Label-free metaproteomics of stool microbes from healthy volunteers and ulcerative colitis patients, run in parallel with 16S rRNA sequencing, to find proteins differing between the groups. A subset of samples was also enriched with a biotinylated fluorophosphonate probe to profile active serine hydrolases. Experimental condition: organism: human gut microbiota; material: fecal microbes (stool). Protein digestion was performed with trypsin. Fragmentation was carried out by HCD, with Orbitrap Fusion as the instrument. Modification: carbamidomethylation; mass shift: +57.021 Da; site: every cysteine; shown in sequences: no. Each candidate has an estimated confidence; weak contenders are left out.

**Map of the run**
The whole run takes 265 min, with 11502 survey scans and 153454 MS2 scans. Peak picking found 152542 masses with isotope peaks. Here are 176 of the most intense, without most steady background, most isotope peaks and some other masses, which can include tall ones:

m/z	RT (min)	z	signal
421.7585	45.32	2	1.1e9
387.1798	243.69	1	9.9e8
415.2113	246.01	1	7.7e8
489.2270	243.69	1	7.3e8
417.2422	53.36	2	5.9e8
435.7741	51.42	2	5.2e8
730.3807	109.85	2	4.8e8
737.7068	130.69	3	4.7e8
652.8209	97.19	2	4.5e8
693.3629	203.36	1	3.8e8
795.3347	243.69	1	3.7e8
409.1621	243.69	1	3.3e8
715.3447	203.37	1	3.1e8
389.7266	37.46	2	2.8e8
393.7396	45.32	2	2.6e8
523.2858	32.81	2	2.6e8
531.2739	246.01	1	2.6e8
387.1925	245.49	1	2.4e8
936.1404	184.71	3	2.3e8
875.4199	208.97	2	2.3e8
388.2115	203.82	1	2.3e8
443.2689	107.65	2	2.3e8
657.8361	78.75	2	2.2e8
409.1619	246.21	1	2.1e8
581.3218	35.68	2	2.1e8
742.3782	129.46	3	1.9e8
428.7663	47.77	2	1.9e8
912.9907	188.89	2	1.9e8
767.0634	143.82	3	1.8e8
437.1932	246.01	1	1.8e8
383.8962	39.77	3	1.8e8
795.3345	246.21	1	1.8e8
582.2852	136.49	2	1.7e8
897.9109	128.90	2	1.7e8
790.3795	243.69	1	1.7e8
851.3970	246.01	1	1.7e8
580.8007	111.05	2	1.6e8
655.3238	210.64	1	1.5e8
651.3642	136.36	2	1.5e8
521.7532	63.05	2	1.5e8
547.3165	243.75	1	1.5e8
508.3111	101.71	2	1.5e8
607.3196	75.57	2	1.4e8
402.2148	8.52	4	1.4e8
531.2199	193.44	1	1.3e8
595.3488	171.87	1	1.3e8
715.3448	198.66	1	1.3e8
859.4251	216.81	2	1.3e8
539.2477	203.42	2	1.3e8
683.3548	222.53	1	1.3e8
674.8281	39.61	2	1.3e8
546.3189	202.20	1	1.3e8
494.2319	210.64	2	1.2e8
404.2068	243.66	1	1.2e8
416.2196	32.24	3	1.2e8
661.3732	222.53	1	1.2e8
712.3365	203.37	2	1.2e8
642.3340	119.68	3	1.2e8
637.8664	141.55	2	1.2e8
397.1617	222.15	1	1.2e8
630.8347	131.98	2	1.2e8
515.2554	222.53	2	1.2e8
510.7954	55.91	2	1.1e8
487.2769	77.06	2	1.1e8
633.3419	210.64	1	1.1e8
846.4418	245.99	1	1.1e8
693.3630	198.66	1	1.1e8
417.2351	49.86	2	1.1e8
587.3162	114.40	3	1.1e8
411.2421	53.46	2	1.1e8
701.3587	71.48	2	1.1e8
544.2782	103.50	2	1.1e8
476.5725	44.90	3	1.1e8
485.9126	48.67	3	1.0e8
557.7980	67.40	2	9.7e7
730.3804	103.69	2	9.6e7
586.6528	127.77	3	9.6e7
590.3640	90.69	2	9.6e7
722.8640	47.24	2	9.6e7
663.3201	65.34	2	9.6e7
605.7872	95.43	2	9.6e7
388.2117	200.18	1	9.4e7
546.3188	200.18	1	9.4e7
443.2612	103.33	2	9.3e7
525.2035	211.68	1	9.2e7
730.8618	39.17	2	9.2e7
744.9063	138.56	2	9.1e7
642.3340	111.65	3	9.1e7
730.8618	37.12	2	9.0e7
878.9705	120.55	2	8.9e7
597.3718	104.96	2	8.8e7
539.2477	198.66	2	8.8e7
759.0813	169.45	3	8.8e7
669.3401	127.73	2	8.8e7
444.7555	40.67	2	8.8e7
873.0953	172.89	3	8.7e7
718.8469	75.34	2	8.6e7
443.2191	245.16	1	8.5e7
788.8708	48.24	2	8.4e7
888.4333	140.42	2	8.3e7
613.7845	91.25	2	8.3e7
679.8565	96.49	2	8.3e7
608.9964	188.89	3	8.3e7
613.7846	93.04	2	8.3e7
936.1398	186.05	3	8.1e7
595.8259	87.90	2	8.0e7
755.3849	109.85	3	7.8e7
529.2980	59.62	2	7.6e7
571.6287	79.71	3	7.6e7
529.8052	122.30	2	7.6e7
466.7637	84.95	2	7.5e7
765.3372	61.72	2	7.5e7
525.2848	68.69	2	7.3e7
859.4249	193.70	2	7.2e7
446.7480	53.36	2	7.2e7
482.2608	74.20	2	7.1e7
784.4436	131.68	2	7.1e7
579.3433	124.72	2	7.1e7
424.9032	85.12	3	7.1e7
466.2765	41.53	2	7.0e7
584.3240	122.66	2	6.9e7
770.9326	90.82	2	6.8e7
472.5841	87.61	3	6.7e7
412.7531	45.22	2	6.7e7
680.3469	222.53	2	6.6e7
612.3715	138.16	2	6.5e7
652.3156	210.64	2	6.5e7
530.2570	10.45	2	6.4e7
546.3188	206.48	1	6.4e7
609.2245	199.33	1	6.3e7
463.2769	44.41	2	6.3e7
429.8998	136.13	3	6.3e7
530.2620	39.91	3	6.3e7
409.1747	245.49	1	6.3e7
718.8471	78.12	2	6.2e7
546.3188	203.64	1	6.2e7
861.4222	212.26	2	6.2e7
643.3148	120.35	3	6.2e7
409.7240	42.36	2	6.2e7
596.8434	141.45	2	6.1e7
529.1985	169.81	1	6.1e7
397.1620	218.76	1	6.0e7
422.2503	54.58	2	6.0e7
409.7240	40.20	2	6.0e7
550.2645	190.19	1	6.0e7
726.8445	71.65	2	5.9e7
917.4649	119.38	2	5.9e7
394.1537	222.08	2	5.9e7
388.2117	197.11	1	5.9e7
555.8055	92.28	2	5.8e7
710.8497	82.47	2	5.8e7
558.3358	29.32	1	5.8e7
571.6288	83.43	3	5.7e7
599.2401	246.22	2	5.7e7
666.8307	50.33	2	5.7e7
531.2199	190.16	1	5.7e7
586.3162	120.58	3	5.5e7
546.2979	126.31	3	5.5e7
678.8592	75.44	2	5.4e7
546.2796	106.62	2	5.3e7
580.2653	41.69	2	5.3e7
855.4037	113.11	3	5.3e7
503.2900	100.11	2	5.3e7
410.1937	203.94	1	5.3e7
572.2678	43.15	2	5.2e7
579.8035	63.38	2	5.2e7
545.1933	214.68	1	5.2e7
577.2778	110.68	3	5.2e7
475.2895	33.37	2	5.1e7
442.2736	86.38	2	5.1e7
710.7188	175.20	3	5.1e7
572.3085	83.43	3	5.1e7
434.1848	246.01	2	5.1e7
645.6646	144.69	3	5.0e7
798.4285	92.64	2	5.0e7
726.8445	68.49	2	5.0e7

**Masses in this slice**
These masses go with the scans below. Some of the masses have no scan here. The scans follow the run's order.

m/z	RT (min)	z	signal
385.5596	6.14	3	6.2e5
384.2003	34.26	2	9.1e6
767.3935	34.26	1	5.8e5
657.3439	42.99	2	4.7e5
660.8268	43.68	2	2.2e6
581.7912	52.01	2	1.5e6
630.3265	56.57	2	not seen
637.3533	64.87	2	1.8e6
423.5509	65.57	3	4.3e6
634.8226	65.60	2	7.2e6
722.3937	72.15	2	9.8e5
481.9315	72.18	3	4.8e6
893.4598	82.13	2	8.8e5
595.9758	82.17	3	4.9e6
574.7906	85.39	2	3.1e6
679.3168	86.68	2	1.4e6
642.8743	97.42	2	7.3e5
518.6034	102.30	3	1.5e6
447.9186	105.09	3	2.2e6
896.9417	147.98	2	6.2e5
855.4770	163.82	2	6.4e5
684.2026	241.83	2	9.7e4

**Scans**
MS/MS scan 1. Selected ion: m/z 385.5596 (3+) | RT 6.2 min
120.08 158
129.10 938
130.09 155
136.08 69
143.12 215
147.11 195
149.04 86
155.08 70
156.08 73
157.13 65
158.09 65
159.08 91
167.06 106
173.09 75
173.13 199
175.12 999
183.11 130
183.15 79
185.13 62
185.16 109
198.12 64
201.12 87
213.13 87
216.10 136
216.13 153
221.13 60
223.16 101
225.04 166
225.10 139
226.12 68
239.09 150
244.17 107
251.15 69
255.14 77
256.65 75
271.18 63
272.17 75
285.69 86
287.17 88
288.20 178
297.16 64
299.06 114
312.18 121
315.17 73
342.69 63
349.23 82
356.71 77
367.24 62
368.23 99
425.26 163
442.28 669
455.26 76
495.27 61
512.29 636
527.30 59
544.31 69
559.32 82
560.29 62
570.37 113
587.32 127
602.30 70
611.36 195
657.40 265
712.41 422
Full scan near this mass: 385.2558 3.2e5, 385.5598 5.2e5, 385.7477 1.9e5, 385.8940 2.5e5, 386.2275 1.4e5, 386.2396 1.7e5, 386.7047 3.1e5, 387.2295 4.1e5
Likeliest peptide: KSGGLTVSHLR
Confidence: low, 50%
Alternatives: KSGGITVSHLR, low, 50%
Peak annotations (top candidate):
120.08 158 ?
129.10 938 ?
130.09 155 ?
136.08 69 ?
143.12 215 ?
147.11 195 ?
149.04 86 ?
155.08 70 ?
156.08 73 ?
157.13 65 ?
158.09 65 y1-NH3
159.08 91 ?
167.06 106 ?
173.09 75 ?
173.13 199 ?
175.12 999 y1
183.11 130 ?
183.15 79 ?
185.13 62 ?
185.16 109 ?
198.12 64 b2-H2O
201.12 87 ?
213.13 87 y3^2
216.10 136 ?
216.13 153 b2
221.13 60 ?
223.16 101 ?
225.04 166 ?
225.10 139 ?
226.12 68 ?
239.09 150 ?
244.17 107 ?
251.15 69 ?
255.14 77 b3-H2O
256.65 75 y4^2
271.18 63 y2-NH3
272.17 75 ?
285.69 86 ?
287.17 88 ?
288.20 178 y2
297.16 64 ?
299.06 114 ?
312.18 121 ?
315.17 73 int(SGGL)
342.69 63 ?
349.23 82 ?
356.71 77 y6^2
367.24 62 ?
368.23 99 ?
425.26 163 y3
442.28 669 ?
455.26 76 ?
495.27 61 y4-NH3
512.29 636 y4
527.30 59 ?
544.31 69 b6
559.32 82 ?
560.29 62 ?
570.37 113 ?
587.32 127 ?
602.30 70 ?
611.36 195 y5
657.40 265 ?
712.41 422 y6

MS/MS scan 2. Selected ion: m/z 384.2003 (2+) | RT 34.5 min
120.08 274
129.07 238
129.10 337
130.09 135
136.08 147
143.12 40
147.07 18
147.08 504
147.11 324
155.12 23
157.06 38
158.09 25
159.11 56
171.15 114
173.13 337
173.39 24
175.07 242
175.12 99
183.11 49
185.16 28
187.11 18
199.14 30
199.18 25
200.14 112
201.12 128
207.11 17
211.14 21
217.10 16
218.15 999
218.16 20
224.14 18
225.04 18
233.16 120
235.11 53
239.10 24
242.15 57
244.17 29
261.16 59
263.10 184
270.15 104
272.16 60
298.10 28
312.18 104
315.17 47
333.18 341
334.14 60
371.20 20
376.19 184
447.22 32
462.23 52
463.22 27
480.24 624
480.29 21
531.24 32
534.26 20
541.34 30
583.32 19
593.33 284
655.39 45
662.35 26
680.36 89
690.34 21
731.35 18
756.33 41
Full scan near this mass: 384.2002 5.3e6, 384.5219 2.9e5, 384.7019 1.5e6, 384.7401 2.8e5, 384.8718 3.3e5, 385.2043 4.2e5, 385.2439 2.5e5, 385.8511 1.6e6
Likeliest peptide: SSIFDAK
Confidence: fairly high, 95%
Peak annotations:
120.08 274 immonium F
129.07 238 ?
129.10 337 y1-H2O
130.09 135 y1-NH3
136.08 147 ?
143.12 40 ?
147.07 18 ?
147.08 504 a2
147.11 324 y1
155.12 23 ?
157.06 38 b2-H2O
158.09 25 ?
159.11 56 ?
171.15 114 ?
173.13 337 ?
173.39 24 ?
175.07 242 b2
175.12 99 ?
183.11 49 ?
185.16 28 ?
187.11 18 ?
199.14 30 ?
199.18 25 ?
200.14 112 y2-H2O
201.12 128 y2-NH3
207.11 17 ?
211.14 21 ?
217.10 16 ?
218.15 999 y2
218.16 20 ?
224.14 18 ?
225.04 18 ?
233.16 120 int(IF-CO)
235.11 53 int(FD-CO)
239.10 24 ?
242.15 57 ?
244.17 29 ?
261.16 59 int(IF)
263.10 184 int(FD)
270.15 104 b3-H2O
272.16 60 ?
298.10 28 ?
312.18 104 ?
315.17 47 y3-H2O
333.18 341 y3
334.14 60 int(FDA)
371.20 20 ?
376.19 184 int(IFD)
447.22 32 int(IFDA)
462.23 52 y4-H2O
463.22 27 y4-NH3
480.24 624 y4
480.29 21 ?
531.24 32 ?
534.26 20 ?
541.34 30 ?
583.32 19 ?
593.33 284 y5
655.39 45 ?
662.35 26 y6-H2O
680.36 89 y6
690.34 21 ?
731.35 18 ?
756.33 41 ?

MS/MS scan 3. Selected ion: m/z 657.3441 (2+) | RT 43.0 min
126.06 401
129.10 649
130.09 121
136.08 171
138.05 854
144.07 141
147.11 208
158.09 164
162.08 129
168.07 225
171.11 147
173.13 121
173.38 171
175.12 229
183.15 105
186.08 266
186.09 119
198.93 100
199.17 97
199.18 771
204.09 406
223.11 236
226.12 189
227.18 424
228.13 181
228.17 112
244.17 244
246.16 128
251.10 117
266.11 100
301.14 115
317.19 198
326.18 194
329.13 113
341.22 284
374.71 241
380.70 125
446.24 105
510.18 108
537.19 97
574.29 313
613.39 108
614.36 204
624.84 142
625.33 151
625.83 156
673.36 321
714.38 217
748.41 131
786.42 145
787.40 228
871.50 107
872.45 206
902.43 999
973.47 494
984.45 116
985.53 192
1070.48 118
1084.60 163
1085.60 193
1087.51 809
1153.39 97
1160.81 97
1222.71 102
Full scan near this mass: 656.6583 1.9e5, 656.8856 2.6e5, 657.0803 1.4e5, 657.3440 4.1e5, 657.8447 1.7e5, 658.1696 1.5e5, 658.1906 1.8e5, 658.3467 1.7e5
Likeliest peptide: ILNADNVQEAAR
Confidence: high, 99%
Peak annotations:
126.06 401 ?
129.10 649 ?
130.09 121 ?
136.08 171 ?
138.05 854 ?
144.07 141 ?
147.11 208 ?
158.09 164 y1-NH3
162.08 129 ?
168.07 225 ?
171.11 147 ?
173.13 121 ?
173.38 171 ?
175.12 229 y1
183.15 105 ?
186.08 266 ?
186.09 119 ?
198.93 100 ?
199.17 97 ?
199.18 771 a2
204.09 406 ?
223.11 236 ?
226.12 189 ?
227.18 424 b2
228.13 181 ?
228.17 112 ?
244.17 244 ?
246.16 128 y2
251.10 117 ?
266.11 100 ?
301.14 115 ?
317.19 198 y3
326.18 194 ?
329.13 113 ?
341.22 284 b3
374.71 241 ?
380.70 125 ?
446.24 105 y4
510.18 108 ?
537.19 97 ?
574.29 313 y5
613.39 108 ?
614.36 204 ?
624.84 142 ?
625.33 151 ?
625.83 156 ?
673.36 321 y6
714.38 217 ?
748.41 131 ?
786.42 145 ?
787.40 228 y7
871.50 107 ?
872.45 206 ?
902.43 999 y8
973.47 494 y9
984.45 116 ?
985.53 192 ?
1070.48 118 y10-NH3
1084.60 163 ?
1085.60 193 ?
1087.51 809 y10
1153.39 97 ?
1160.81 97 ?
1222.71 102 ?
Probable co-eluting peptide: KVVISAPAGNDLK [z=2] - y1 147.11, b2 228.17, y7 714.38, y9 872.45, y10 985.53, y11 1084.60

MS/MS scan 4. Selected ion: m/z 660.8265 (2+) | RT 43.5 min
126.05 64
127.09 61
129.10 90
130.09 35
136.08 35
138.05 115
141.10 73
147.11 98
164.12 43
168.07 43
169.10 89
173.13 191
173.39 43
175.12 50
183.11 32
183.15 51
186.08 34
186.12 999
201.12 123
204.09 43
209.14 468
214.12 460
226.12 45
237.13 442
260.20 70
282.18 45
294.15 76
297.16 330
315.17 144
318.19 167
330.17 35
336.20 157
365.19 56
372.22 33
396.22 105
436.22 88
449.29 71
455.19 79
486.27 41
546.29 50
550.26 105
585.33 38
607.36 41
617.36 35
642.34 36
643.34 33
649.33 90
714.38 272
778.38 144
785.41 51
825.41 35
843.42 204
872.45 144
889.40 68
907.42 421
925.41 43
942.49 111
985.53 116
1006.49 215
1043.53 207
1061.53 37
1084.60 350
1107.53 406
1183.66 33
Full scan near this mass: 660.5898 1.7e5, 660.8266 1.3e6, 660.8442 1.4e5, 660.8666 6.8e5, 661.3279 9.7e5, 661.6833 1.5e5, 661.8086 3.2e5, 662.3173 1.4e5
Likeliest peptide: none found

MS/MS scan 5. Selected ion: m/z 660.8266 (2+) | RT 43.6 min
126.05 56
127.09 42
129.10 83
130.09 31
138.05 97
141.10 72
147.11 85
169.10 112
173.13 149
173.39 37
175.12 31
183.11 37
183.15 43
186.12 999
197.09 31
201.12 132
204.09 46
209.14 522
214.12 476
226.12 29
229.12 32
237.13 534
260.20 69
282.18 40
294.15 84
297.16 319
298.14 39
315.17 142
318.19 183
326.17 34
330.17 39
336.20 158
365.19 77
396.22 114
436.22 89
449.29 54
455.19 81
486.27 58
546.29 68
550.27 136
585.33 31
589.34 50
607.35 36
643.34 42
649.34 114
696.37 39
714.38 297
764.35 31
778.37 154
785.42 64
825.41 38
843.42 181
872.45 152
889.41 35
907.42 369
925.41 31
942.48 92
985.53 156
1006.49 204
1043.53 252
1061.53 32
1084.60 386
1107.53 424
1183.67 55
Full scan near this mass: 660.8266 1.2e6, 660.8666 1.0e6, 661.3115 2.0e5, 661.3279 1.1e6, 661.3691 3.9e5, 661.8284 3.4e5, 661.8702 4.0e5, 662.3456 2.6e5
Likeliest peptide: no confident match

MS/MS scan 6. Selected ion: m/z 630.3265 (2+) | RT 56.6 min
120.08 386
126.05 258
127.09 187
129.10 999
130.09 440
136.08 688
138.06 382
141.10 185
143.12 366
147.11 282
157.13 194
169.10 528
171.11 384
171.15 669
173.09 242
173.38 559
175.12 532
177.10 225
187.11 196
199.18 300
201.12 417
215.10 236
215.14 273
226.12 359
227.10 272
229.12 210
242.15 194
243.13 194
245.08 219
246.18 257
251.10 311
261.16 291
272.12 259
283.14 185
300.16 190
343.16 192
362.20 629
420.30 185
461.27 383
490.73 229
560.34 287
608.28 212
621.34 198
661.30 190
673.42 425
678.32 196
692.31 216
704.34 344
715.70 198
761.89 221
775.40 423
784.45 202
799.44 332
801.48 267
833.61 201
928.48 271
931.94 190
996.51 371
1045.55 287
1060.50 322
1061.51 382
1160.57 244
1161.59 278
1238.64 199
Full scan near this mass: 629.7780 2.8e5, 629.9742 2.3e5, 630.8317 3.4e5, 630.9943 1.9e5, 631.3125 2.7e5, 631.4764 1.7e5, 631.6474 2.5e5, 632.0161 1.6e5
Likeliest peptide: VDDEQLVVTGGK
Confidence: high, 99%
Peak annotations:
120.08 386 ?
126.05 258 ?
127.09 187 ?
129.10 999 y1-H2O
130.09 440 y1-NH3
136.08 688 ?
138.06 382 ?
141.10 185 ?
143.12 366 ?
147.11 282 y1
157.13 194 ?
169.10 528 ?
171.11 384 ?
171.15 669 ?
173.09 242 ?
173.38 559 ?
175.12 532 ?
177.10 225 ?
187.11 196 a2
199.18 300 ?
201.12 417 ?
215.10 236 b2
215.14 273 ?
226.12 359 ?
227.10 272 ?
229.12 210 ?
242.15 194 ?
243.13 194 ?
245.08 219 ?
246.18 257 ?
251.10 311 ?
261.16 291 y3
272.12 259 ?
283.14 185 ?
300.16 190 ?
343.16 192 ?
362.20 629 y4
420.30 185 ?
461.27 383 y5
490.73 229 ?
560.34 287 y6
608.28 212 ?
621.34 198 ?
661.30 190 ?
673.42 425 y7
678.32 196 ?
692.31 216 ?
704.34 344 ?
715.70 198 ?
761.89 221 ?
775.40 423 ?
784.45 202 ?
799.44 332 ?
801.48 267 y8
833.61 201 ?
928.48 271 ?
931.94 190 ?
996.51 371 ?
1045.55 287 y10
1060.50 322 ?
1061.51 382 ?
1160.57 244 y11
1161.59 278 y11 isotope
1238.64 199 ?

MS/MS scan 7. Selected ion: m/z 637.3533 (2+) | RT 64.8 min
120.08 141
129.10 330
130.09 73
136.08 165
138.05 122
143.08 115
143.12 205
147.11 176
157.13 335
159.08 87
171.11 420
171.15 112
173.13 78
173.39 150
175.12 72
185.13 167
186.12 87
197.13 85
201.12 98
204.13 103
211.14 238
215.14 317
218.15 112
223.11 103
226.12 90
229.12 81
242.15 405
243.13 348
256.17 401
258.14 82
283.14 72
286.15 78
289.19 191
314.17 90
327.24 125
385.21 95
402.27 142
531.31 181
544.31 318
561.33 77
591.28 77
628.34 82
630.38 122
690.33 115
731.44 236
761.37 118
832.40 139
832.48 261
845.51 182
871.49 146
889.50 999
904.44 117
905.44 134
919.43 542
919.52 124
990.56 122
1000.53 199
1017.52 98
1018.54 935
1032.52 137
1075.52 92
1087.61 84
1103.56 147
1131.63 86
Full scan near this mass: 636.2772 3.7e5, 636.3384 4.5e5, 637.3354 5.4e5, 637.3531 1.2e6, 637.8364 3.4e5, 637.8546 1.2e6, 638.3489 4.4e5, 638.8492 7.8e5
Likeliest peptide: AAIEGTTVEIAAK
Confidence: high, 99%
Peak annotations:
120.08 141 ?
129.10 330 y1-H2O
130.09 73 y1-NH3
136.08 165 ?
138.05 122 ?
143.08 115 b2
143.12 205 ?
147.11 176 y1
157.13 335 ?
159.08 87 ?
171.11 420 ?
171.15 112 ?
173.13 78 ?
173.39 150 ?
175.12 72 ?
185.13 167 ?
186.12 87 ?
197.13 85 ?
201.12 98 y2-NH3
204.13 103 ?
211.14 238 ?
215.14 317 ?
218.15 112 y2
223.11 103 ?
226.12 90 ?
229.12 81 ?
242.15 405 ?
243.13 348 ?
256.17 401 b3
258.14 82 ?
283.14 72 ?
286.15 78 ?
289.19 191 y3
314.17 90 int(AIE)
327.24 125 ?
385.21 95 b4
402.27 142 y4
531.31 181 y5
544.31 318 ?
561.33 77 ?
591.28 77 ?
628.34 82 ?
630.38 122 y6
690.33 115 ?
731.44 236 y7
761.37 118 ?
832.40 139 ?
832.48 261 y8
845.51 182 ?
871.49 146 y9-H2O
889.50 999 y9
904.44 117 ?
905.44 134 ?
919.43 542 ?
919.52 124 ?
990.56 122 ?
1000.53 199 y10-H2O
1017.52 98 ?
1018.54 935 y10
1032.52 137 ?
1075.52 92 ?
1087.61 84 ?
1103.56 147 ?
1131.63 86 y11

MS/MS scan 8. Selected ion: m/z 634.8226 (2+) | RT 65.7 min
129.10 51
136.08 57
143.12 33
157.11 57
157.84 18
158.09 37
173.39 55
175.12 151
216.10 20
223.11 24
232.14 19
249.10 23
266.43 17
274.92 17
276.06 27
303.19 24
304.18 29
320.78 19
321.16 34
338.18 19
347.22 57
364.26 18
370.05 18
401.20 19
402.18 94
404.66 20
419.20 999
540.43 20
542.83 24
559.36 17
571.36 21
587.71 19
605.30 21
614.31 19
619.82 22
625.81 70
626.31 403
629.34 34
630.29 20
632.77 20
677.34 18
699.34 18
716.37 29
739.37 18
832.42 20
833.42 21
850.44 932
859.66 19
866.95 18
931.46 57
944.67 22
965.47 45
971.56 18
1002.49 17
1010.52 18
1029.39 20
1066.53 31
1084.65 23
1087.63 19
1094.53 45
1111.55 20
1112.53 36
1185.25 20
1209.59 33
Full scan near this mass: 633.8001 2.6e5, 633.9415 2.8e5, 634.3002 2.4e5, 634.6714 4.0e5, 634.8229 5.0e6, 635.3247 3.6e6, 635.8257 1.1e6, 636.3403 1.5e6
Likeliest peptide: RFDSVIDFNR
Confidence: fairly high, 90%
Peak annotations:
129.10 51 ?
136.08 57 ?
143.12 33 ?
157.11 57 y1-H2O
157.84 18 ?
158.09 37 y1-NH3
173.39 55 ?
175.12 151 y1
216.10 20 ?
223.11 24 ?
232.14 19 ?
249.10 23 ?
266.43 17 ?
274.92 17 ?
276.06 27 ?
303.19 24 ?
304.18 29 b2
320.78 19 ?
321.16 34 ?
338.18 19 ?
347.22 57 ?
364.26 18 ?
370.05 18 ?
401.20 19 b3-H2O
402.18 94 b3-NH3
404.66 20 ?
419.20 999 b3
540.43 20 ?
542.83 24 ?
559.36 17 ?
571.36 21 ?
587.71 19 ?
605.30 21 b5
614.31 19 ?
619.82 22 ?
625.81 70 precursor-H2O^2
626.31 403 precursor-NH3^2
629.34 34 ?
630.29 20 ?
632.77 20 ?
677.34 18 ?
699.34 18 ?
716.37 29 ?
739.37 18 ?
832.42 20 y7-H2O
833.42 21 b7
850.44 932 y7
859.66 19 ?
866.95 18 ?
931.46 57 ?
944.67 22 ?
965.47 45 y8
971.56 18 ?
1002.49 17 ?
1010.52 18 ?
1029.39 20 ?
1066.53 31 a9
1084.65 23 ?
1087.63 19 ?
1094.53 45 b9
1111.55 20 ?
1112.53 36 y9
1185.25 20 ?
1209.59 33 ?

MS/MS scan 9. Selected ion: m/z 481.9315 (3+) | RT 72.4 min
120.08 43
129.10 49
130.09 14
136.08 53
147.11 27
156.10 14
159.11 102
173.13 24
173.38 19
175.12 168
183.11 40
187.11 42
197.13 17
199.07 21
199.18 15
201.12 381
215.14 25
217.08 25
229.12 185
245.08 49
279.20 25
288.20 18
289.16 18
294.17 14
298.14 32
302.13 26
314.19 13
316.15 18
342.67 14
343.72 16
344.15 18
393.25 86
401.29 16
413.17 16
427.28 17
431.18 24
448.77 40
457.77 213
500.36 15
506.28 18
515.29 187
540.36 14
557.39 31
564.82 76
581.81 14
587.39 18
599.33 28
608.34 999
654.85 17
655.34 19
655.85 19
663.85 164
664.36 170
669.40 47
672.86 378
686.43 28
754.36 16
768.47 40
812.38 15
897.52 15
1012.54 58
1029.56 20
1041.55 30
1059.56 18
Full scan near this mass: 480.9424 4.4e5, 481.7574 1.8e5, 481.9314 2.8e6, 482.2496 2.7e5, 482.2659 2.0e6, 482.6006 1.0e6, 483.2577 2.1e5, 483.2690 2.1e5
Likeliest peptide: VESVDEVEIIRR
Confidence: high, 99%
Peak annotations:
120.08 43 ?
129.10 49 ?
130.09 14 ?
136.08 53 ?
147.11 27 ?
156.10 14 ?
159.11 102 int(SV-CO)
173.13 24 ?
173.38 19 ?
175.12 168 y1
183.11 40 ?
187.11 42 int(SV)
197.13 17 ?
199.07 21 int(ES-H2O)
199.18 15 ?
201.12 381 a2
215.14 25 ?
217.08 25 int(ES)
229.12 185 b2
245.08 49 int(DE)
279.20 25 y4^2
288.20 18 ?
289.16 18 ?
294.17 14 ?
298.14 32 b3-H2O
302.13 26 int(SVD)
314.19 13 y2-NH3
316.15 18 b3
342.67 14 ?
343.72 16 y5^2
344.15 18 int(VDE)
393.25 86 y6^2
401.29 16 ?
413.17 16 ?
427.28 17 y3-NH3
431.18 24 int(ESVD)
448.77 40 y7-H2O^2
457.77 213 y7^2
500.36 15 ?
506.28 18 y8-H2O^2
515.29 187 y8^2
540.36 14 y4-NH3
557.39 31 y4
564.82 76 y9^2
581.81 14 ?
587.39 18 ?
599.33 28 y10-H2O^2
608.34 999 y10^2
654.85 17 ?
655.34 19 ?
655.85 19 ?
663.85 164 y11-H2O^2
664.36 170 y11-H2O^2 isotope
669.40 47 y5-NH3
672.86 378 y11^2
686.43 28 y5
754.36 16 ?
768.47 40 y6-NH3
812.38 15 ?
897.52 15 y7-NH3
1012.54 58 y8-NH3
1029.56 20 y8
1041.55 30 ?
1059.56 18 ?

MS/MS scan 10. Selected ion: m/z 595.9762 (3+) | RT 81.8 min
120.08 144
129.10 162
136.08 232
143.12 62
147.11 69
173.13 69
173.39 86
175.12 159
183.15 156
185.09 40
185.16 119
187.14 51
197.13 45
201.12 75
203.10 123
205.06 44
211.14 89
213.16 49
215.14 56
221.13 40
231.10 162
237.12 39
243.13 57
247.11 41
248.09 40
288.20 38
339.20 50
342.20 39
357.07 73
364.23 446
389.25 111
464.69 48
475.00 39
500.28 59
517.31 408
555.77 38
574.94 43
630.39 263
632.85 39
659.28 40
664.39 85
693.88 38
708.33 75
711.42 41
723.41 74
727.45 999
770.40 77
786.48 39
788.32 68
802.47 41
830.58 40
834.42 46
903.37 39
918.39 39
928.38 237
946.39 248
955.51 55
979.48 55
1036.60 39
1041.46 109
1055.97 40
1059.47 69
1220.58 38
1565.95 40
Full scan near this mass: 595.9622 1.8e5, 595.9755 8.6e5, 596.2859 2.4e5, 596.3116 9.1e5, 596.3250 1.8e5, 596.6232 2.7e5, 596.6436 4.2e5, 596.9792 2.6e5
Likeliest peptide: TEQYHEGTIPLQTLR
Confidence: high, 99%
Peak annotations:
120.08 144 ?
129.10 162 ?
136.08 232 immonium Y
143.12 62 ?
147.11 69 ?
173.13 69 ?
173.39 86 ?
175.12 159 y1
183.15 156 int(IP-CO)
185.09 40 ?
185.16 119 ?
187.14 51 int(TI-CO)
197.13 45 int(TI-H2O)
201.12 75 ?
203.10 123 a2
205.06 44 ?
211.14 89 int(IP)
213.16 49 ?
215.14 56 int(TI)
221.13 40 ?
231.10 162 b2
237.12 39 ?
243.13 57 ?
247.11 41 ?
248.09 40 ?
288.20 38 y2
339.20 50 int(PLQ)
342.20 39 ?
357.07 73 ?
364.23 446 y6^2
389.25 111 y3
464.69 48 b8-H2O^2
475.00 39 ?
500.28 59 y4-NH3
517.31 408 y4
555.77 38 ?
574.94 43 ?
630.39 263 y5
632.85 39 y11^2
659.28 40 b5
664.39 85 ?
693.88 38 ?
708.33 75 ?
711.42 41 ?
723.41 74 ?
727.45 999 y6
770.40 77 ?
786.48 39 ?
788.32 68 b6
802.47 41 ?
830.58 40 ?
834.42 46 y14-NH3^2
903.37 39 ?
918.39 39 a8
928.38 237 b8-H2O
946.39 248 b8
955.51 55 ?
979.48 55 ?
1036.60 39 ?
1041.46 109 b9-H2O
1055.97 40 ?
1059.47 69 b9
1220.58 38 ?
1565.95 40 ?

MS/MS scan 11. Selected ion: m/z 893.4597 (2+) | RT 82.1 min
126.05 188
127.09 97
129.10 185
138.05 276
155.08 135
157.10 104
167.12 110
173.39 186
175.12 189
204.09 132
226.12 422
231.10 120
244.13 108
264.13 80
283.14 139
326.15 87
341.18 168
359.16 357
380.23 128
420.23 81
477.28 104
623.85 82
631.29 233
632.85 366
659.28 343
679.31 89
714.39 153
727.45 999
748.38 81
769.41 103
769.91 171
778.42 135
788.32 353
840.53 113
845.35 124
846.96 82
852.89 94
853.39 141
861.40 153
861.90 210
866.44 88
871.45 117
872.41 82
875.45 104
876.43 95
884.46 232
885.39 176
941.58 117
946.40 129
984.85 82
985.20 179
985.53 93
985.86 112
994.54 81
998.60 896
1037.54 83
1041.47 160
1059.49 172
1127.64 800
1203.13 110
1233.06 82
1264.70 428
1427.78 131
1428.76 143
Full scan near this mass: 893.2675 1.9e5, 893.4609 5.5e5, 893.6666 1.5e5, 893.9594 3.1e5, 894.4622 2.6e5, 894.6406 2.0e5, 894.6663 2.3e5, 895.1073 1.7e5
Same neutral mass as scan 10, at another charge and at about the same time. The peaks in common include scan 10's b2, b5, b6, b8, b9, y1, y6 and y11^2.
Likeliest peptide: TEQYHEGTIPLQTLR
Confidence: high, 99%
Peak annotations:
126.05 188 ?
127.09 97 ?
129.10 185 ?
138.05 276 ?
155.08 135 ?
157.10 104 ?
167.12 110 ?
173.39 186 ?
175.12 189 y1
204.09 132 ?
226.12 422 ?
231.10 120 b2
244.13 108 ?
264.13 80 ?
283.14 139 ?
326.15 87 ?
341.18 168 ?
359.16 357 b3
380.23 128 ?
420.23 81 ?
477.28 104 ?
623.85 82 y11-H2O^2
631.29 233 a5
632.85 366 y11^2
659.28 343 b5
679.31 89 ?
714.39 153 y12^2
727.45 999 y6
748.38 81 ?
769.41 103 y13-H2O^2
769.91 171 y13-NH3^2
778.42 135 y13^2
788.32 353 b6
840.53 113 y7
845.35 124 b7
846.96 82 ?
852.89 94 ?
853.39 141 ?
861.40 153 ?
861.90 210 ?
866.44 88 ?
871.45 117 ?
872.41 82 ?
875.45 104 ?
876.43 95 ?
884.46 232 precursor-H2O^2
885.39 176 ?
941.58 117 y8
946.40 129 b8
984.85 82 ?
985.20 179 ?
985.53 93 ?
985.86 112 ?
994.54 81 ?
998.60 896 y9
1037.54 83 ?
1041.47 160 b9-H2O
1059.49 172 b9
1127.64 800 y10
1203.13 110 ?
1233.06 82 ?
1264.70 428 y11
1427.78 131 y12
1428.76 143 ?

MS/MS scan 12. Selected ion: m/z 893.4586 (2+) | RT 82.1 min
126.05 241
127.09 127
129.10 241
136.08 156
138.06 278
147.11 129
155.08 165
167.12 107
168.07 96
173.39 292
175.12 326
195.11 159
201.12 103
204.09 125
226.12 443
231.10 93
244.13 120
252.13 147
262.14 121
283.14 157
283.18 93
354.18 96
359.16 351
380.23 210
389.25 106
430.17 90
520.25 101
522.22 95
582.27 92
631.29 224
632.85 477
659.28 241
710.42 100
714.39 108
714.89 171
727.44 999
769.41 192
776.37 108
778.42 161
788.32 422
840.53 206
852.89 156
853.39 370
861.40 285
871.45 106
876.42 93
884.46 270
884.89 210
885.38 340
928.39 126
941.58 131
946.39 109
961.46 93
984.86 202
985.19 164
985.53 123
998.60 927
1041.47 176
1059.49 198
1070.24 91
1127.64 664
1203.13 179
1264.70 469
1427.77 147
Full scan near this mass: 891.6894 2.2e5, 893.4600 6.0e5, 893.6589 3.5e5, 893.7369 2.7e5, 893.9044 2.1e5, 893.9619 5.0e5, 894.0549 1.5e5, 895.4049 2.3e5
The same precursor as scan 11 and at about the same time. The peaks in common include that scan's y8, y9, y10, y11, y11^2, y12, y12^2 and y13^2.
Likeliest peptide: TEQYHEGTIPLQTLR
Confidence: high, 99%
Peak annotations:
126.05 241 ?
127.09 127 ?
129.10 241 ?
136.08 156 immonium Y
138.06 278 ?
147.11 129 ?
155.08 165 ?
167.12 107 ?
168.07 96 ?
173.39 292 ?
175.12 326 y1
195.11 159 ?
201.12 103 ?
204.09 125 ?
226.12 443 ?
231.10 93 b2
244.13 120 ?
252.13 147 ?
262.14 121 ?
283.14 157 ?
283.18 93 ?
354.18 96 ?
359.16 351 b3
380.23 210 ?
389.25 106 y3
430.17 90 int(YHE)
520.25 101 ?
522.22 95 b4
582.27 92 ?
631.29 224 a5
632.85 477 y11^2
659.28 241 b5
710.42 100 y6-NH3
714.39 108 y12^2
714.89 171 y12^2 isotope
727.44 999 y6
769.41 192 y13-H2O^2
776.37 108 ?
778.42 161 y13^2
788.32 422 b6
840.53 206 y7
852.89 156 ?
853.39 370 ?
861.40 285 ?
871.45 106 ?
876.42 93 ?
884.46 270 precursor-H2O^2
884.89 210 ?
885.38 340 ?
928.39 126 b8-H2O
941.58 131 y8
946.39 109 b8
961.46 93 ?
984.86 202 ?
985.19 164 ?
985.53 123 ?
998.60 927 y9
1041.47 176 b9-H2O
1059.49 198 b9
1070.24 91 ?
1127.64 664 y10
1203.13 179 ?
1264.70 469 y11
1427.77 147 y12

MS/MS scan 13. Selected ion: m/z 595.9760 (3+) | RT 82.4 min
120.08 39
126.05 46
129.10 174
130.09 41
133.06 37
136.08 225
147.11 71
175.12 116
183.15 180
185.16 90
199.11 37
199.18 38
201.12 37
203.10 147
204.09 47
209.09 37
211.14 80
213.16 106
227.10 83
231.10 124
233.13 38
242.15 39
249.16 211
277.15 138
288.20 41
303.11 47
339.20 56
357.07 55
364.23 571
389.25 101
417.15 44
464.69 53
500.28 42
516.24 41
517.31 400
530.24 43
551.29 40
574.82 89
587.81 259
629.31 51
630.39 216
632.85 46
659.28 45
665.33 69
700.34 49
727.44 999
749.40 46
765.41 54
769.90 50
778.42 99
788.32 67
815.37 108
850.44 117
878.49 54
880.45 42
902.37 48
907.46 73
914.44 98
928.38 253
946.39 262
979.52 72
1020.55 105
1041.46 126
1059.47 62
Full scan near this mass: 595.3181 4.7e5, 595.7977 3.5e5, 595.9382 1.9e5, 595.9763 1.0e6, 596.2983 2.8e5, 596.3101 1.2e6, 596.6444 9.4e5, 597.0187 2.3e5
The same precursor as scan 10. The peaks in common include that scan's y1, y2, y3, y4, y5, y6, y6^2 and y11^2.
Likeliest peptide: TEQYHEGTIPLQTLR
Confidence: high, 99%
Peak annotations:
120.08 39 ?
126.05 46 ?
129.10 174 ?
130.09 41 ?
133.06 37 ?
136.08 225 immonium Y
147.11 71 ?
175.12 116 y1
183.15 180 int(IP-CO)
185.16 90 ?
199.11 37 ?
199.18 38 ?
201.12 37 ?
203.10 147 a2
204.09 47 ?
209.09 37 ?
211.14 80 int(IP)
213.16 106 ?
227.10 83 ?
231.10 124 b2
233.13 38 ?
242.15 39 int(LQ)
249.16 211 ?
277.15 138 ?
288.20 41 y2
303.11 47 ?
339.20 56 int(PLQ)
357.07 55 ?
364.23 571 y6^2
389.25 101 y3
417.15 44 ?
464.69 53 b8-H2O^2
500.28 42 y4-NH3
516.24 41 ?
517.31 400 y4
530.24 43 b9^2
551.29 40 ?
574.82 89 ?
587.81 259 ?
629.31 51 ?
630.39 216 y5
632.85 46 y11^2
659.28 45 b5
665.33 69 ?
700.34 49 ?
727.44 999 y6
749.40 46 ?
765.41 54 ?
769.90 50 y13-NH3^2
778.42 99 y13^2
788.32 67 b6
815.37 108 ?
850.44 117 ?
878.49 54 ?
880.45 42 ?
902.37 48 ?
907.46 73 ?
914.44 98 ?
928.38 253 b8-H2O
946.39 262 b8
979.52 72 ?
1020.55 105 ?
1041.46 126 b9-H2O
1059.47 62 b9

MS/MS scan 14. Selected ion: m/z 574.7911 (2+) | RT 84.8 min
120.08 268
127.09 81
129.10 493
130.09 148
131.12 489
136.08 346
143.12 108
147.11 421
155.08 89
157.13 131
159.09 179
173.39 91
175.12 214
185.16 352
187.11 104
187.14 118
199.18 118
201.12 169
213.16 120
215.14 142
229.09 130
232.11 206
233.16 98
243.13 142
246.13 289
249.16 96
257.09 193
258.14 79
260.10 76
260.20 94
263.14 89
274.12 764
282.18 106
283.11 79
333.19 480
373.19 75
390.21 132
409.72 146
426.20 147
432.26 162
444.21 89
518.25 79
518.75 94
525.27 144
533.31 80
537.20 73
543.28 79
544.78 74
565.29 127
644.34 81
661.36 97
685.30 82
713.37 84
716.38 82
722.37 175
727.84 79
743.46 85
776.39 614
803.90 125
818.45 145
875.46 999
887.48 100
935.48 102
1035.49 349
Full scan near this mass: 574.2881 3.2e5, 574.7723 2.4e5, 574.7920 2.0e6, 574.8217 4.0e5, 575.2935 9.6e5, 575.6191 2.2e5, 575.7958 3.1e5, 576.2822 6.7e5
Likeliest peptide: LCVDQTVWK
Confidence: high, 99%
Peak annotations:
120.08 268 ?
127.09 81 ?
129.10 493 y1-H2O
130.09 148 y1-NH3
131.12 489 ?
136.08 346 ?
143.12 108 ?
147.11 421 y1
155.08 89 ?
157.13 131 ?
159.09 179 immonium W
173.39 91 ?
175.12 214 ?
185.16 352 ?
187.11 104 ?
187.14 118 ?
199.18 118 ?
201.12 169 int(TV)
213.16 120 ?
215.14 142 ?
229.09 130 ?
232.11 206 int(CV-CO)
233.16 98 ?
243.13 142 ?
246.13 289 a2
249.16 96 ?
257.09 193 ?
258.14 79 ?
260.10 76 int(CV)
260.20 94 ?
263.14 89 ?
274.12 764 b2
282.18 106 ?
283.11 79 ?
333.19 480 y2
373.19 75 b3
390.21 132 ?
409.72 146 ?
426.20 147 ?
432.26 162 y3
444.21 89 int(VDQT)
518.25 79 y8^2
518.75 94 y8^2 isotope
525.27 144 ?
533.31 80 y4
537.20 73 ?
543.28 79 ?
544.78 74 ?
565.29 127 ?
644.34 81 y5-NH3
661.36 97 y5
685.30 82 ?
713.37 84 ?
716.38 82 ?
722.37 175 ?
727.84 79 ?
743.46 85 ?
776.39 614 y6
803.90 125 ?
818.45 145 ?
875.46 999 y7
887.48 100 ?
935.48 102 ?
1035.49 349 y8

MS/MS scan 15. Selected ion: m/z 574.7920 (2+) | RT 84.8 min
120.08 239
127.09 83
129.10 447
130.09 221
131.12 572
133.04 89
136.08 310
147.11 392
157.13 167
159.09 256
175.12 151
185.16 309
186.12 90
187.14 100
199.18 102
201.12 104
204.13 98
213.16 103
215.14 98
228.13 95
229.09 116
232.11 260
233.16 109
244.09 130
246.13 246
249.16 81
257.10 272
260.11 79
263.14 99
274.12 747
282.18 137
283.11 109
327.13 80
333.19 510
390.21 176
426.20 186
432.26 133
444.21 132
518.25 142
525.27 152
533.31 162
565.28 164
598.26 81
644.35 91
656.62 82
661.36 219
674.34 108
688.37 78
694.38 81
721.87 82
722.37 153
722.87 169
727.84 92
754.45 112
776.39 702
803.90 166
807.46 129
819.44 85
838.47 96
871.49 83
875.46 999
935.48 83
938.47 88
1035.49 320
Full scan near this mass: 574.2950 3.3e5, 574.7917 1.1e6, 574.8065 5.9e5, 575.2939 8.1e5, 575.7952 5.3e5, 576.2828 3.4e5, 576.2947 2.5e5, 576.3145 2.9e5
Same precursor as scan 14 and at about the same time. The peaks in common include that scan's y2, y3, y4, y5, y6, y7, y8 and y8^2.
Likeliest peptide: LCVDQTVWK
Confidence: high, 99%
Peak annotations:
120.08 239 ?
127.09 83 ?
129.10 447 y1-H2O
130.09 221 y1-NH3
131.12 572 ?
133.04 89 immonium C(cam)
136.08 310 ?
147.11 392 y1
157.13 167 ?
159.09 256 immonium W
175.12 151 ?
185.16 309 ?
186.12 90 ?
187.14 100 ?
199.18 102 ?
201.12 104 int(TV)
204.13 98 ?
213.16 103 ?
215.14 98 ?
228.13 95 ?
229.09 116 ?
232.11 260 int(CV-CO)
233.16 109 ?
244.09 130 int(DQ)
246.13 246 a2
249.16 81 ?
257.10 272 ?
260.11 79 int(CV)
263.14 99 ?
274.12 747 b2
282.18 137 ?
283.11 109 ?
327.13 80 ?
333.19 510 y2
390.21 176 ?
426.20 186 ?
432.26 133 y3
444.21 132 int(VDQT)
518.25 142 y8^2
525.27 152 ?
533.31 162 y4
565.28 164 ?
598.26 81 b5-H2O
644.35 91 ?
656.62 82 ?
661.36 219 y5
674.34 108 ?
688.37 78 ?
694.38 81 ?
721.87 82 ?
722.37 153 ?
722.87 169 ?
727.84 92 ?
754.45 112 ?
776.39 702 y6
803.90 166 ?
807.46 129 ?
819.44 85 ?
838.47 96 ?
871.49 83 ?
875.46 999 y7
935.48 83 ?
938.47 88 ?
1035.49 320 y8

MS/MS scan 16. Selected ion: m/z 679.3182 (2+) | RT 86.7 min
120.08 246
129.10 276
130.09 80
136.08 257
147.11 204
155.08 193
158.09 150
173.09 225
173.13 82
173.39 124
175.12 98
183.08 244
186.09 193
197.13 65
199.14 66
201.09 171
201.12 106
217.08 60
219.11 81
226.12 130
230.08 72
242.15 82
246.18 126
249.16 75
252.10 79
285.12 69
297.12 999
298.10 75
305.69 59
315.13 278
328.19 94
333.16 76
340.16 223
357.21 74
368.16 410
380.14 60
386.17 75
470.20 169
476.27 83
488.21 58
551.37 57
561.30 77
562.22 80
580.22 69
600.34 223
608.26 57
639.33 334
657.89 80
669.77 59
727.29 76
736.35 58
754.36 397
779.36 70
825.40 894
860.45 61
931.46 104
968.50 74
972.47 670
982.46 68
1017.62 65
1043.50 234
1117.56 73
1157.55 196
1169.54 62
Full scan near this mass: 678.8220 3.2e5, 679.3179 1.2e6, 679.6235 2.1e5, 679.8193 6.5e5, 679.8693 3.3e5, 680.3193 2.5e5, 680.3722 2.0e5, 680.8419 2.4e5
Likeliest peptide: EANAFADYTEVK
Confidence: high, 99%
Peak annotations:
120.08 246 immonium F
129.10 276 y1-H2O
130.09 80 y1-NH3
136.08 257 immonium Y
147.11 204 y1
155.08 193 ?
158.09 150 int(AN-CO)
173.09 225 a2
173.13 82 ?
173.39 124 ?
175.12 98 ?
183.08 244 b2-H2O
186.09 193 int(AN)
197.13 65 ?
199.14 66 ?
201.09 171 b2
201.12 106 ?
217.08 60 ?
219.11 81 int(AF)
226.12 130 ?
230.08 72 ?
242.15 82 ?
246.18 126 y2
249.16 75 ?
252.10 79 ?
285.12 69 ?
297.12 999 b3-H2O
298.10 75 b3-NH3
305.69 59 ?
315.13 278 b3
328.19 94 ?
333.16 76 int(NAF)
340.16 223 ?
357.21 74 y3-H2O
368.16 410 b4-H2O
380.14 60 int(DYT)
386.17 75 b4
470.20 169 ?
476.27 83 y4
488.21 58 ?
551.37 57 ?
561.30 77 ?
562.22 80 ?
580.22 69 ?
600.34 223 ?
608.26 57 ?
639.33 334 y5
657.89 80 ?
669.77 59 ?
727.29 76 ?
736.35 58 y6-H2O
754.36 397 y6
779.36 70 ?
825.40 894 y7
860.45 61 ?
931.46 104 ?
968.50 74 ?
972.47 670 y8
982.46 68 ?
1017.62 65 ?
1043.50 234 y9
1117.56 73 ?
1157.55 196 y10
1169.54 62 ?

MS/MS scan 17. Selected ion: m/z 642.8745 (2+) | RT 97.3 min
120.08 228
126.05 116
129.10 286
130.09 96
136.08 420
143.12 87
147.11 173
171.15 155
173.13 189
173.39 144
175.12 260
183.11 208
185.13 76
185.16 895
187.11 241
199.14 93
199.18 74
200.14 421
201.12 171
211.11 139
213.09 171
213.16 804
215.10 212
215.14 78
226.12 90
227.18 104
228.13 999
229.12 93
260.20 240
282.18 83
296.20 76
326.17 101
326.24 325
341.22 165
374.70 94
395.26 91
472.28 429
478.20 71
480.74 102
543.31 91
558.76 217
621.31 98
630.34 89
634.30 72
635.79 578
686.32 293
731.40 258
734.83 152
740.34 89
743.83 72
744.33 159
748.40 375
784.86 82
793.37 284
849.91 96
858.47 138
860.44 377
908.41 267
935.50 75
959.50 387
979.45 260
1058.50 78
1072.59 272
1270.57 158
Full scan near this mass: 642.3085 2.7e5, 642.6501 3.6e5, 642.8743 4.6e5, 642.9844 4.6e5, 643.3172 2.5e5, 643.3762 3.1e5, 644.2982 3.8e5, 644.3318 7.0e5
Likeliest peptide: VLLVETSAPDIK
Confidence: high, 99%
Peak annotations:
120.08 228 ?
126.05 116 ?
129.10 286 y1-H2O
130.09 96 y1-NH3
136.08 420 ?
143.12 87 ?
147.11 173 y1
171.15 155 ?
173.13 189 ?
173.39 144 ?
175.12 260 ?
183.11 208 ?
185.13 76 ?
185.16 895 a2
187.11 241 ?
199.14 93 ?
199.18 74 ?
200.14 421 ?
201.12 171 ?
211.11 139 ?
213.09 171 ?
213.16 804 b2
215.10 212 ?
215.14 78 ?
226.12 90 ?
227.18 104 ?
228.13 999 ?
229.12 93 ?
260.20 240 y2
282.18 83 ?
296.20 76 ?
326.17 101 int(PDI)
326.24 325 b3
341.22 165 ?
374.70 94 ?
395.26 91 ?
472.28 429 y4
478.20 71 ?
480.74 102 ?
543.31 91 y5
558.76 217 ?
621.31 98 ?
630.34 89 y6
634.30 72 ?
635.79 578 ?
686.32 293 ?
731.40 258 y7
734.83 152 ?
740.34 89 ?
743.83 72 ?
744.33 159 ?
748.40 375 ?
784.86 82 ?
793.37 284 ?
849.91 96 ?
858.47 138 ?
860.44 377 y8
908.41 267 ?
935.50 75 ?
959.50 387 y9
979.45 260 ?
1058.50 78 ?
1072.59 272 y10
1270.57 158 ?

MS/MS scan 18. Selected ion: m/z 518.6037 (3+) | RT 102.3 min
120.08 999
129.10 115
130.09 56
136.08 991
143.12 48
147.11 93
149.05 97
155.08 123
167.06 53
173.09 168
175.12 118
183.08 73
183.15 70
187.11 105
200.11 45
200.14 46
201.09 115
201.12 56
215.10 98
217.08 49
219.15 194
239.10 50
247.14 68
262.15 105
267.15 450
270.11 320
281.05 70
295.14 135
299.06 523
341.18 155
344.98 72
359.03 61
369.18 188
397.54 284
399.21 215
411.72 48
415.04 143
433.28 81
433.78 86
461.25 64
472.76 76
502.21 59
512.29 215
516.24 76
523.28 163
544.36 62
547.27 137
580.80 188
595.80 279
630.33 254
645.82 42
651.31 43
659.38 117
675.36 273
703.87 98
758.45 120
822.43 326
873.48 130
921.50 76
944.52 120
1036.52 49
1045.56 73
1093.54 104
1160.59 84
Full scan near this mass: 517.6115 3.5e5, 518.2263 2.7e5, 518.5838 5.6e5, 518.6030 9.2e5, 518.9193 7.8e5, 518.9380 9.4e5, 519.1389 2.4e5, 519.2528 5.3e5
Likeliest peptide: FFVDTADVDQIRK
Confidence: high, 99%
Peak annotations:
120.08 999 immonium F
129.10 115 y1-H2O
130.09 56 y1-NH3
136.08 991 ?
143.12 48 ?
147.11 93 y1
149.05 97 ?
155.08 123 ?
167.06 53 ?
173.09 168 ?
175.12 118 ?
183.08 73 ?
183.15 70 ?
187.11 105 ?
200.11 45 ?
200.14 46 y3-NH3^2
201.09 115 ?
201.12 56 ?
215.10 98 ?
217.08 49 ?
219.15 194 ?
239.10 50 ?
247.14 68 ?
262.15 105 ?
267.15 450 a2
270.11 320 ?
281.05 70 ?
295.14 135 b2
299.06 523 ?
341.18 155 ?
344.98 72 ?
359.03 61 ?
369.18 188 ?
397.54 284 ?
399.21 215 ?
411.72 48 ?
415.04 143 ?
433.28 81 ?
433.78 86 ?
461.25 64 ?
472.76 76 y8^2
502.21 59 ?
512.29 215 ?
516.24 76 ?
523.28 163 y9^2
544.36 62 y4
547.27 137 ?
580.80 188 y10^2
595.80 279 ?
630.33 254 y11^2
645.82 42 ?
651.31 43 ?
659.38 117 y5
675.36 273 ?
703.87 98 y12^2
758.45 120 y6
822.43 326 ?
873.48 130 y7
921.50 76 ?
944.52 120 y8
1036.52 49 ?
1045.56 73 y9
1093.54 104 ?
1160.59 84 y10

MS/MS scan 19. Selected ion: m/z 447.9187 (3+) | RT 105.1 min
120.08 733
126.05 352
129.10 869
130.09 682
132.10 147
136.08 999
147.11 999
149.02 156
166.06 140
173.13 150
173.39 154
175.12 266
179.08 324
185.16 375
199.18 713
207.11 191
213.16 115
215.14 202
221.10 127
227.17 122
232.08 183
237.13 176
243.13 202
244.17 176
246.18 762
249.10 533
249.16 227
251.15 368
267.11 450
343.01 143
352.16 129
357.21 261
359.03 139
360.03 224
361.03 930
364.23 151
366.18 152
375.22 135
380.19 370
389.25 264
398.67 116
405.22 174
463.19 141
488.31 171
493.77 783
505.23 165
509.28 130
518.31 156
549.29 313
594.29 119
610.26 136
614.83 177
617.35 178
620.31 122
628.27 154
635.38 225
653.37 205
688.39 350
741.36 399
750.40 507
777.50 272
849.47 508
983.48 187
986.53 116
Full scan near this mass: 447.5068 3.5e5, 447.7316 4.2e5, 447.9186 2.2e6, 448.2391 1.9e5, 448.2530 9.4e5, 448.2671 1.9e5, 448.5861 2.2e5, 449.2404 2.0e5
Likeliest peptide: IIEHVDFLEVK
Confidence: high, 99%
Peak annotations:
120.08 733 immonium F
126.05 352 ?
129.10 869 y1-H2O
130.09 682 y1-NH3
132.10 147 ?
136.08 999 ?
147.11 999 y1
149.02 156 ?
166.06 140 ?
173.13 150 ?
173.39 154 ?
175.12 266 ?
179.08 324 ?
185.16 375 ?
199.18 713 a2
207.11 191 ?
213.16 115 ?
215.14 202 ?
221.10 127 ?
227.17 122 b2
232.08 183 ?
237.13 176 ?
243.13 202 ?
244.17 176 ?
246.18 762 y2
249.10 533 ?
249.16 227 ?
251.15 368 ?
267.11 450 ?
343.01 143 ?
352.16 129 int(HVD)
357.21 261 y3-H2O
359.03 139 ?
360.03 224 ?
361.03 930 ?
364.23 151 ?
366.18 152 int(EHV)
375.22 135 y3
380.19 370 int(IEH)
389.25 264 ?
398.67 116 ?
405.22 174 ?
463.19 141 ?
488.31 171 y4
493.77 783 y8^2
505.23 165 int(DFLE)
509.28 130 ?
518.31 156 ?
549.29 313 y9-H2O^2
594.29 119 ?
610.26 136 ?
614.83 177 y10^2
617.35 178 ?
620.31 122 ?
628.27 154 ?
635.38 225 y5
653.37 205 ?
688.39 350 ?
741.36 399 ?
750.40 507 y6
777.50 272 ?
849.47 508 y7
983.48 187 ?
986.53 116 y8

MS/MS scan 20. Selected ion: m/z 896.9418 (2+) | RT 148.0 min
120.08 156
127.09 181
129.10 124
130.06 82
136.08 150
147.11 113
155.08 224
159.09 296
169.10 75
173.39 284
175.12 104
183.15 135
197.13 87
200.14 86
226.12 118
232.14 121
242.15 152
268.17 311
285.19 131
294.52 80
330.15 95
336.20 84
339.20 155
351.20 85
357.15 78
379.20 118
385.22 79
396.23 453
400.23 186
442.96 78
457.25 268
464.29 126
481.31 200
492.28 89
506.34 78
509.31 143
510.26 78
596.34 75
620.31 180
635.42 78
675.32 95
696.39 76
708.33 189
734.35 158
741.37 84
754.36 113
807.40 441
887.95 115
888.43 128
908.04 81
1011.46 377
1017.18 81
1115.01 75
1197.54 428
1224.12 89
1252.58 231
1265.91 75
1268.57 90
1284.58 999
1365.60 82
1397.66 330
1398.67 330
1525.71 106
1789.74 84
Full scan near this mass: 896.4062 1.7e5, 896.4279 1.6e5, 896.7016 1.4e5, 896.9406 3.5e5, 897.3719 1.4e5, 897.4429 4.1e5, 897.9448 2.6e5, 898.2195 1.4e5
Likeliest peptide: GPLQISWNYNYGPAGR
Confidence: high, 98%
Peak annotations:
120.08 156 ?
127.09 181 a2
129.10 124 ?
130.06 82 ?
136.08 150 immonium Y
147.11 113 ?
155.08 224 b2
159.09 296 immonium W
169.10 75 int(PA)
173.39 284 ?
175.12 104 y1
183.15 135 ?
197.13 87 ?
200.14 86 ?
226.12 118 int(GPA)
232.14 121 y2
242.15 152 int(LQ)
268.17 311 b3
285.19 131 ?
294.52 80 ?
330.15 95 ?
336.20 84 ?
339.20 155 int(PLQ)
351.20 85 ?
357.15 78 ?
379.20 118 b4-NH3
385.22 79 ?
396.23 453 b4
400.23 186 y4
442.96 78 ?
457.25 268 y5
464.29 126 ?
481.31 200 a5
492.28 89 b5-NH3
506.34 78 ?
509.31 143 b5
510.26 78 ?
596.34 75 b6
620.31 180 y6
635.42 78 ?
675.32 95 ?
696.39 76 ?
708.33 189 ?
734.35 158 y7
741.37 84 ?
754.36 113 y13-H2O^2
807.40 441 ?
887.95 115 ?
888.43 128 precursor-NH3^2
908.04 81 ?
1011.46 377 y9
1017.18 81 ?
1115.01 75 ?
1197.54 428 y10
1224.12 89 ?
1252.58 231 ?
1265.91 75 ?
1268.57 90 ?
1284.58 999 y11
1365.60 82 ?
1397.66 330 y12
1398.67 330 y12 isotope
1525.71 106 y13
1789.74 84 ?

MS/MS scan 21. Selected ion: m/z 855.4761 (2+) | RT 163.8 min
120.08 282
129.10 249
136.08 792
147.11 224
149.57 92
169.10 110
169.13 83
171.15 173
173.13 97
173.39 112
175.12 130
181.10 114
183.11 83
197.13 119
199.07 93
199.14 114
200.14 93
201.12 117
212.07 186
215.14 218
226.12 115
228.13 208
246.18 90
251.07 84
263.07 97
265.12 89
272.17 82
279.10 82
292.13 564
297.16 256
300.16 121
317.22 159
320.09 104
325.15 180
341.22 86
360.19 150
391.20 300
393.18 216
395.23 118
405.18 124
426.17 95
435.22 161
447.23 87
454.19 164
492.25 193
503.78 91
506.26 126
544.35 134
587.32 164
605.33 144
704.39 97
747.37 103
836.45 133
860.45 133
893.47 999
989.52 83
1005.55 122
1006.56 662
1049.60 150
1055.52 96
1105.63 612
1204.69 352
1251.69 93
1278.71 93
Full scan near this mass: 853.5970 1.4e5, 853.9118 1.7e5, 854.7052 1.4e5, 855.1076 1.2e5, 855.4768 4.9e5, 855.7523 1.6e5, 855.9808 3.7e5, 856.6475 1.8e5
Likeliest peptide: LTYQVVLGEYNLAVK
Confidence: high, 99%
Peak annotations:
120.08 282 ?
129.10 249 y1-H2O
136.08 792 immonium Y
147.11 224 y1
149.57 92 ?
169.10 110 ?
169.13 83 ?
171.15 173 int(VV-CO)
173.13 97 ?
173.39 112 ?
175.12 130 ?
181.10 114 ?
183.11 83 ?
197.13 119 b2-H2O
199.07 93 ?
199.14 114 int(VV)
200.14 93 int(QV-CO)
201.12 117 ?
212.07 186 ?
215.14 218 b2
226.12 115 ?
228.13 208 int(QV)
246.18 90 y2
251.07 84 ?
263.07 97 ?
265.12 89 int(TY)
272.17 82 ?
279.10 82 ?
292.13 564 int(YQ)
297.16 256 ?
300.16 121 int(LGE)
317.22 159 y3
320.09 104 ?
325.15 180 ?
341.22 86 ?
360.19 150 b3-H2O
391.20 300 int(YQV)
393.18 216 int(TYQ)
395.23 118 ?
405.18 124 ?
426.17 95 ?
435.22 161 ?
447.23 87 ?
454.19 164 ?
492.25 193 int(TYQV)
503.78 91 y9^2
506.26 126 b4
544.35 134 y5
587.32 164 b5-H2O
605.33 144 b5
704.39 97 b6
747.37 103 ?
836.45 133 y7
860.45 133 ?
893.47 999 y8
989.52 83 y9-NH3
1005.55 122 ?
1006.56 662 y9
1049.60 150 ?
1055.52 96 ?
1105.63 612 y10
1204.69 352 y11
1251.69 93 ?
1278.71 93 ?

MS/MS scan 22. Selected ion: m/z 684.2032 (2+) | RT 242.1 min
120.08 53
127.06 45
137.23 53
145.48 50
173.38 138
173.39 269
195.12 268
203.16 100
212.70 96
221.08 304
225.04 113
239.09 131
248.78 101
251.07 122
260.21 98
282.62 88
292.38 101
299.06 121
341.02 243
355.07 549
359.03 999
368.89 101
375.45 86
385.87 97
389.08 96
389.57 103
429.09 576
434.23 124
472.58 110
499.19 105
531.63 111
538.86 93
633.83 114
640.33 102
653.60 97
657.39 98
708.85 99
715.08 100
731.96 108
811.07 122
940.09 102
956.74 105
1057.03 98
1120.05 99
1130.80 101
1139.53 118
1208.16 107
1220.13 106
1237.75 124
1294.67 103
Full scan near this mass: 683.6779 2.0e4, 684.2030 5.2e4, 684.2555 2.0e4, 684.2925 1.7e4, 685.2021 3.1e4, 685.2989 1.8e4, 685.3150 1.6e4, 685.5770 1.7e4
Likeliest peptide: unknown

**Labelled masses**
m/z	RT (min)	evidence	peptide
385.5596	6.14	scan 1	KSGGLTVSHLR (I or L uncertain)
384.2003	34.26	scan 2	SSIFDAK
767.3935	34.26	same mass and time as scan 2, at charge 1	SSIFDAK
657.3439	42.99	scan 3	ILNADNVQEAAR
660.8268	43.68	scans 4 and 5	unlabelled
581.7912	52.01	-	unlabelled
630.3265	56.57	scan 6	VDDEQLVVTGGK
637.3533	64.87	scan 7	AAIEGTTVEIAAK
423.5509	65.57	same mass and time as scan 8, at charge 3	RFDSVIDFNR
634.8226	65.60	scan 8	RFDSVIDFNR
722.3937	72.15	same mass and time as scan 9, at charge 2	VESVDEVEIIRR
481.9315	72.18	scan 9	VESVDEVEIIRR
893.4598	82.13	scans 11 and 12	TEQYHEGTIPLQTLR
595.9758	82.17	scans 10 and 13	TEQYHEGTIPLQTLR
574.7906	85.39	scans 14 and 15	LCVDQTVWK
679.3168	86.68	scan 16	EANAFADYTEVK
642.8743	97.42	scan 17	VLLVETSAPDIK
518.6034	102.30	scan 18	FFVDTADVDQIRK
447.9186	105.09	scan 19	IIEHVDFLEVK
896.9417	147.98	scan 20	GPLQISWNYNYGPAGR
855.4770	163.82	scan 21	LTYQVVLGEYNLAVK
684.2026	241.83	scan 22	unlabelled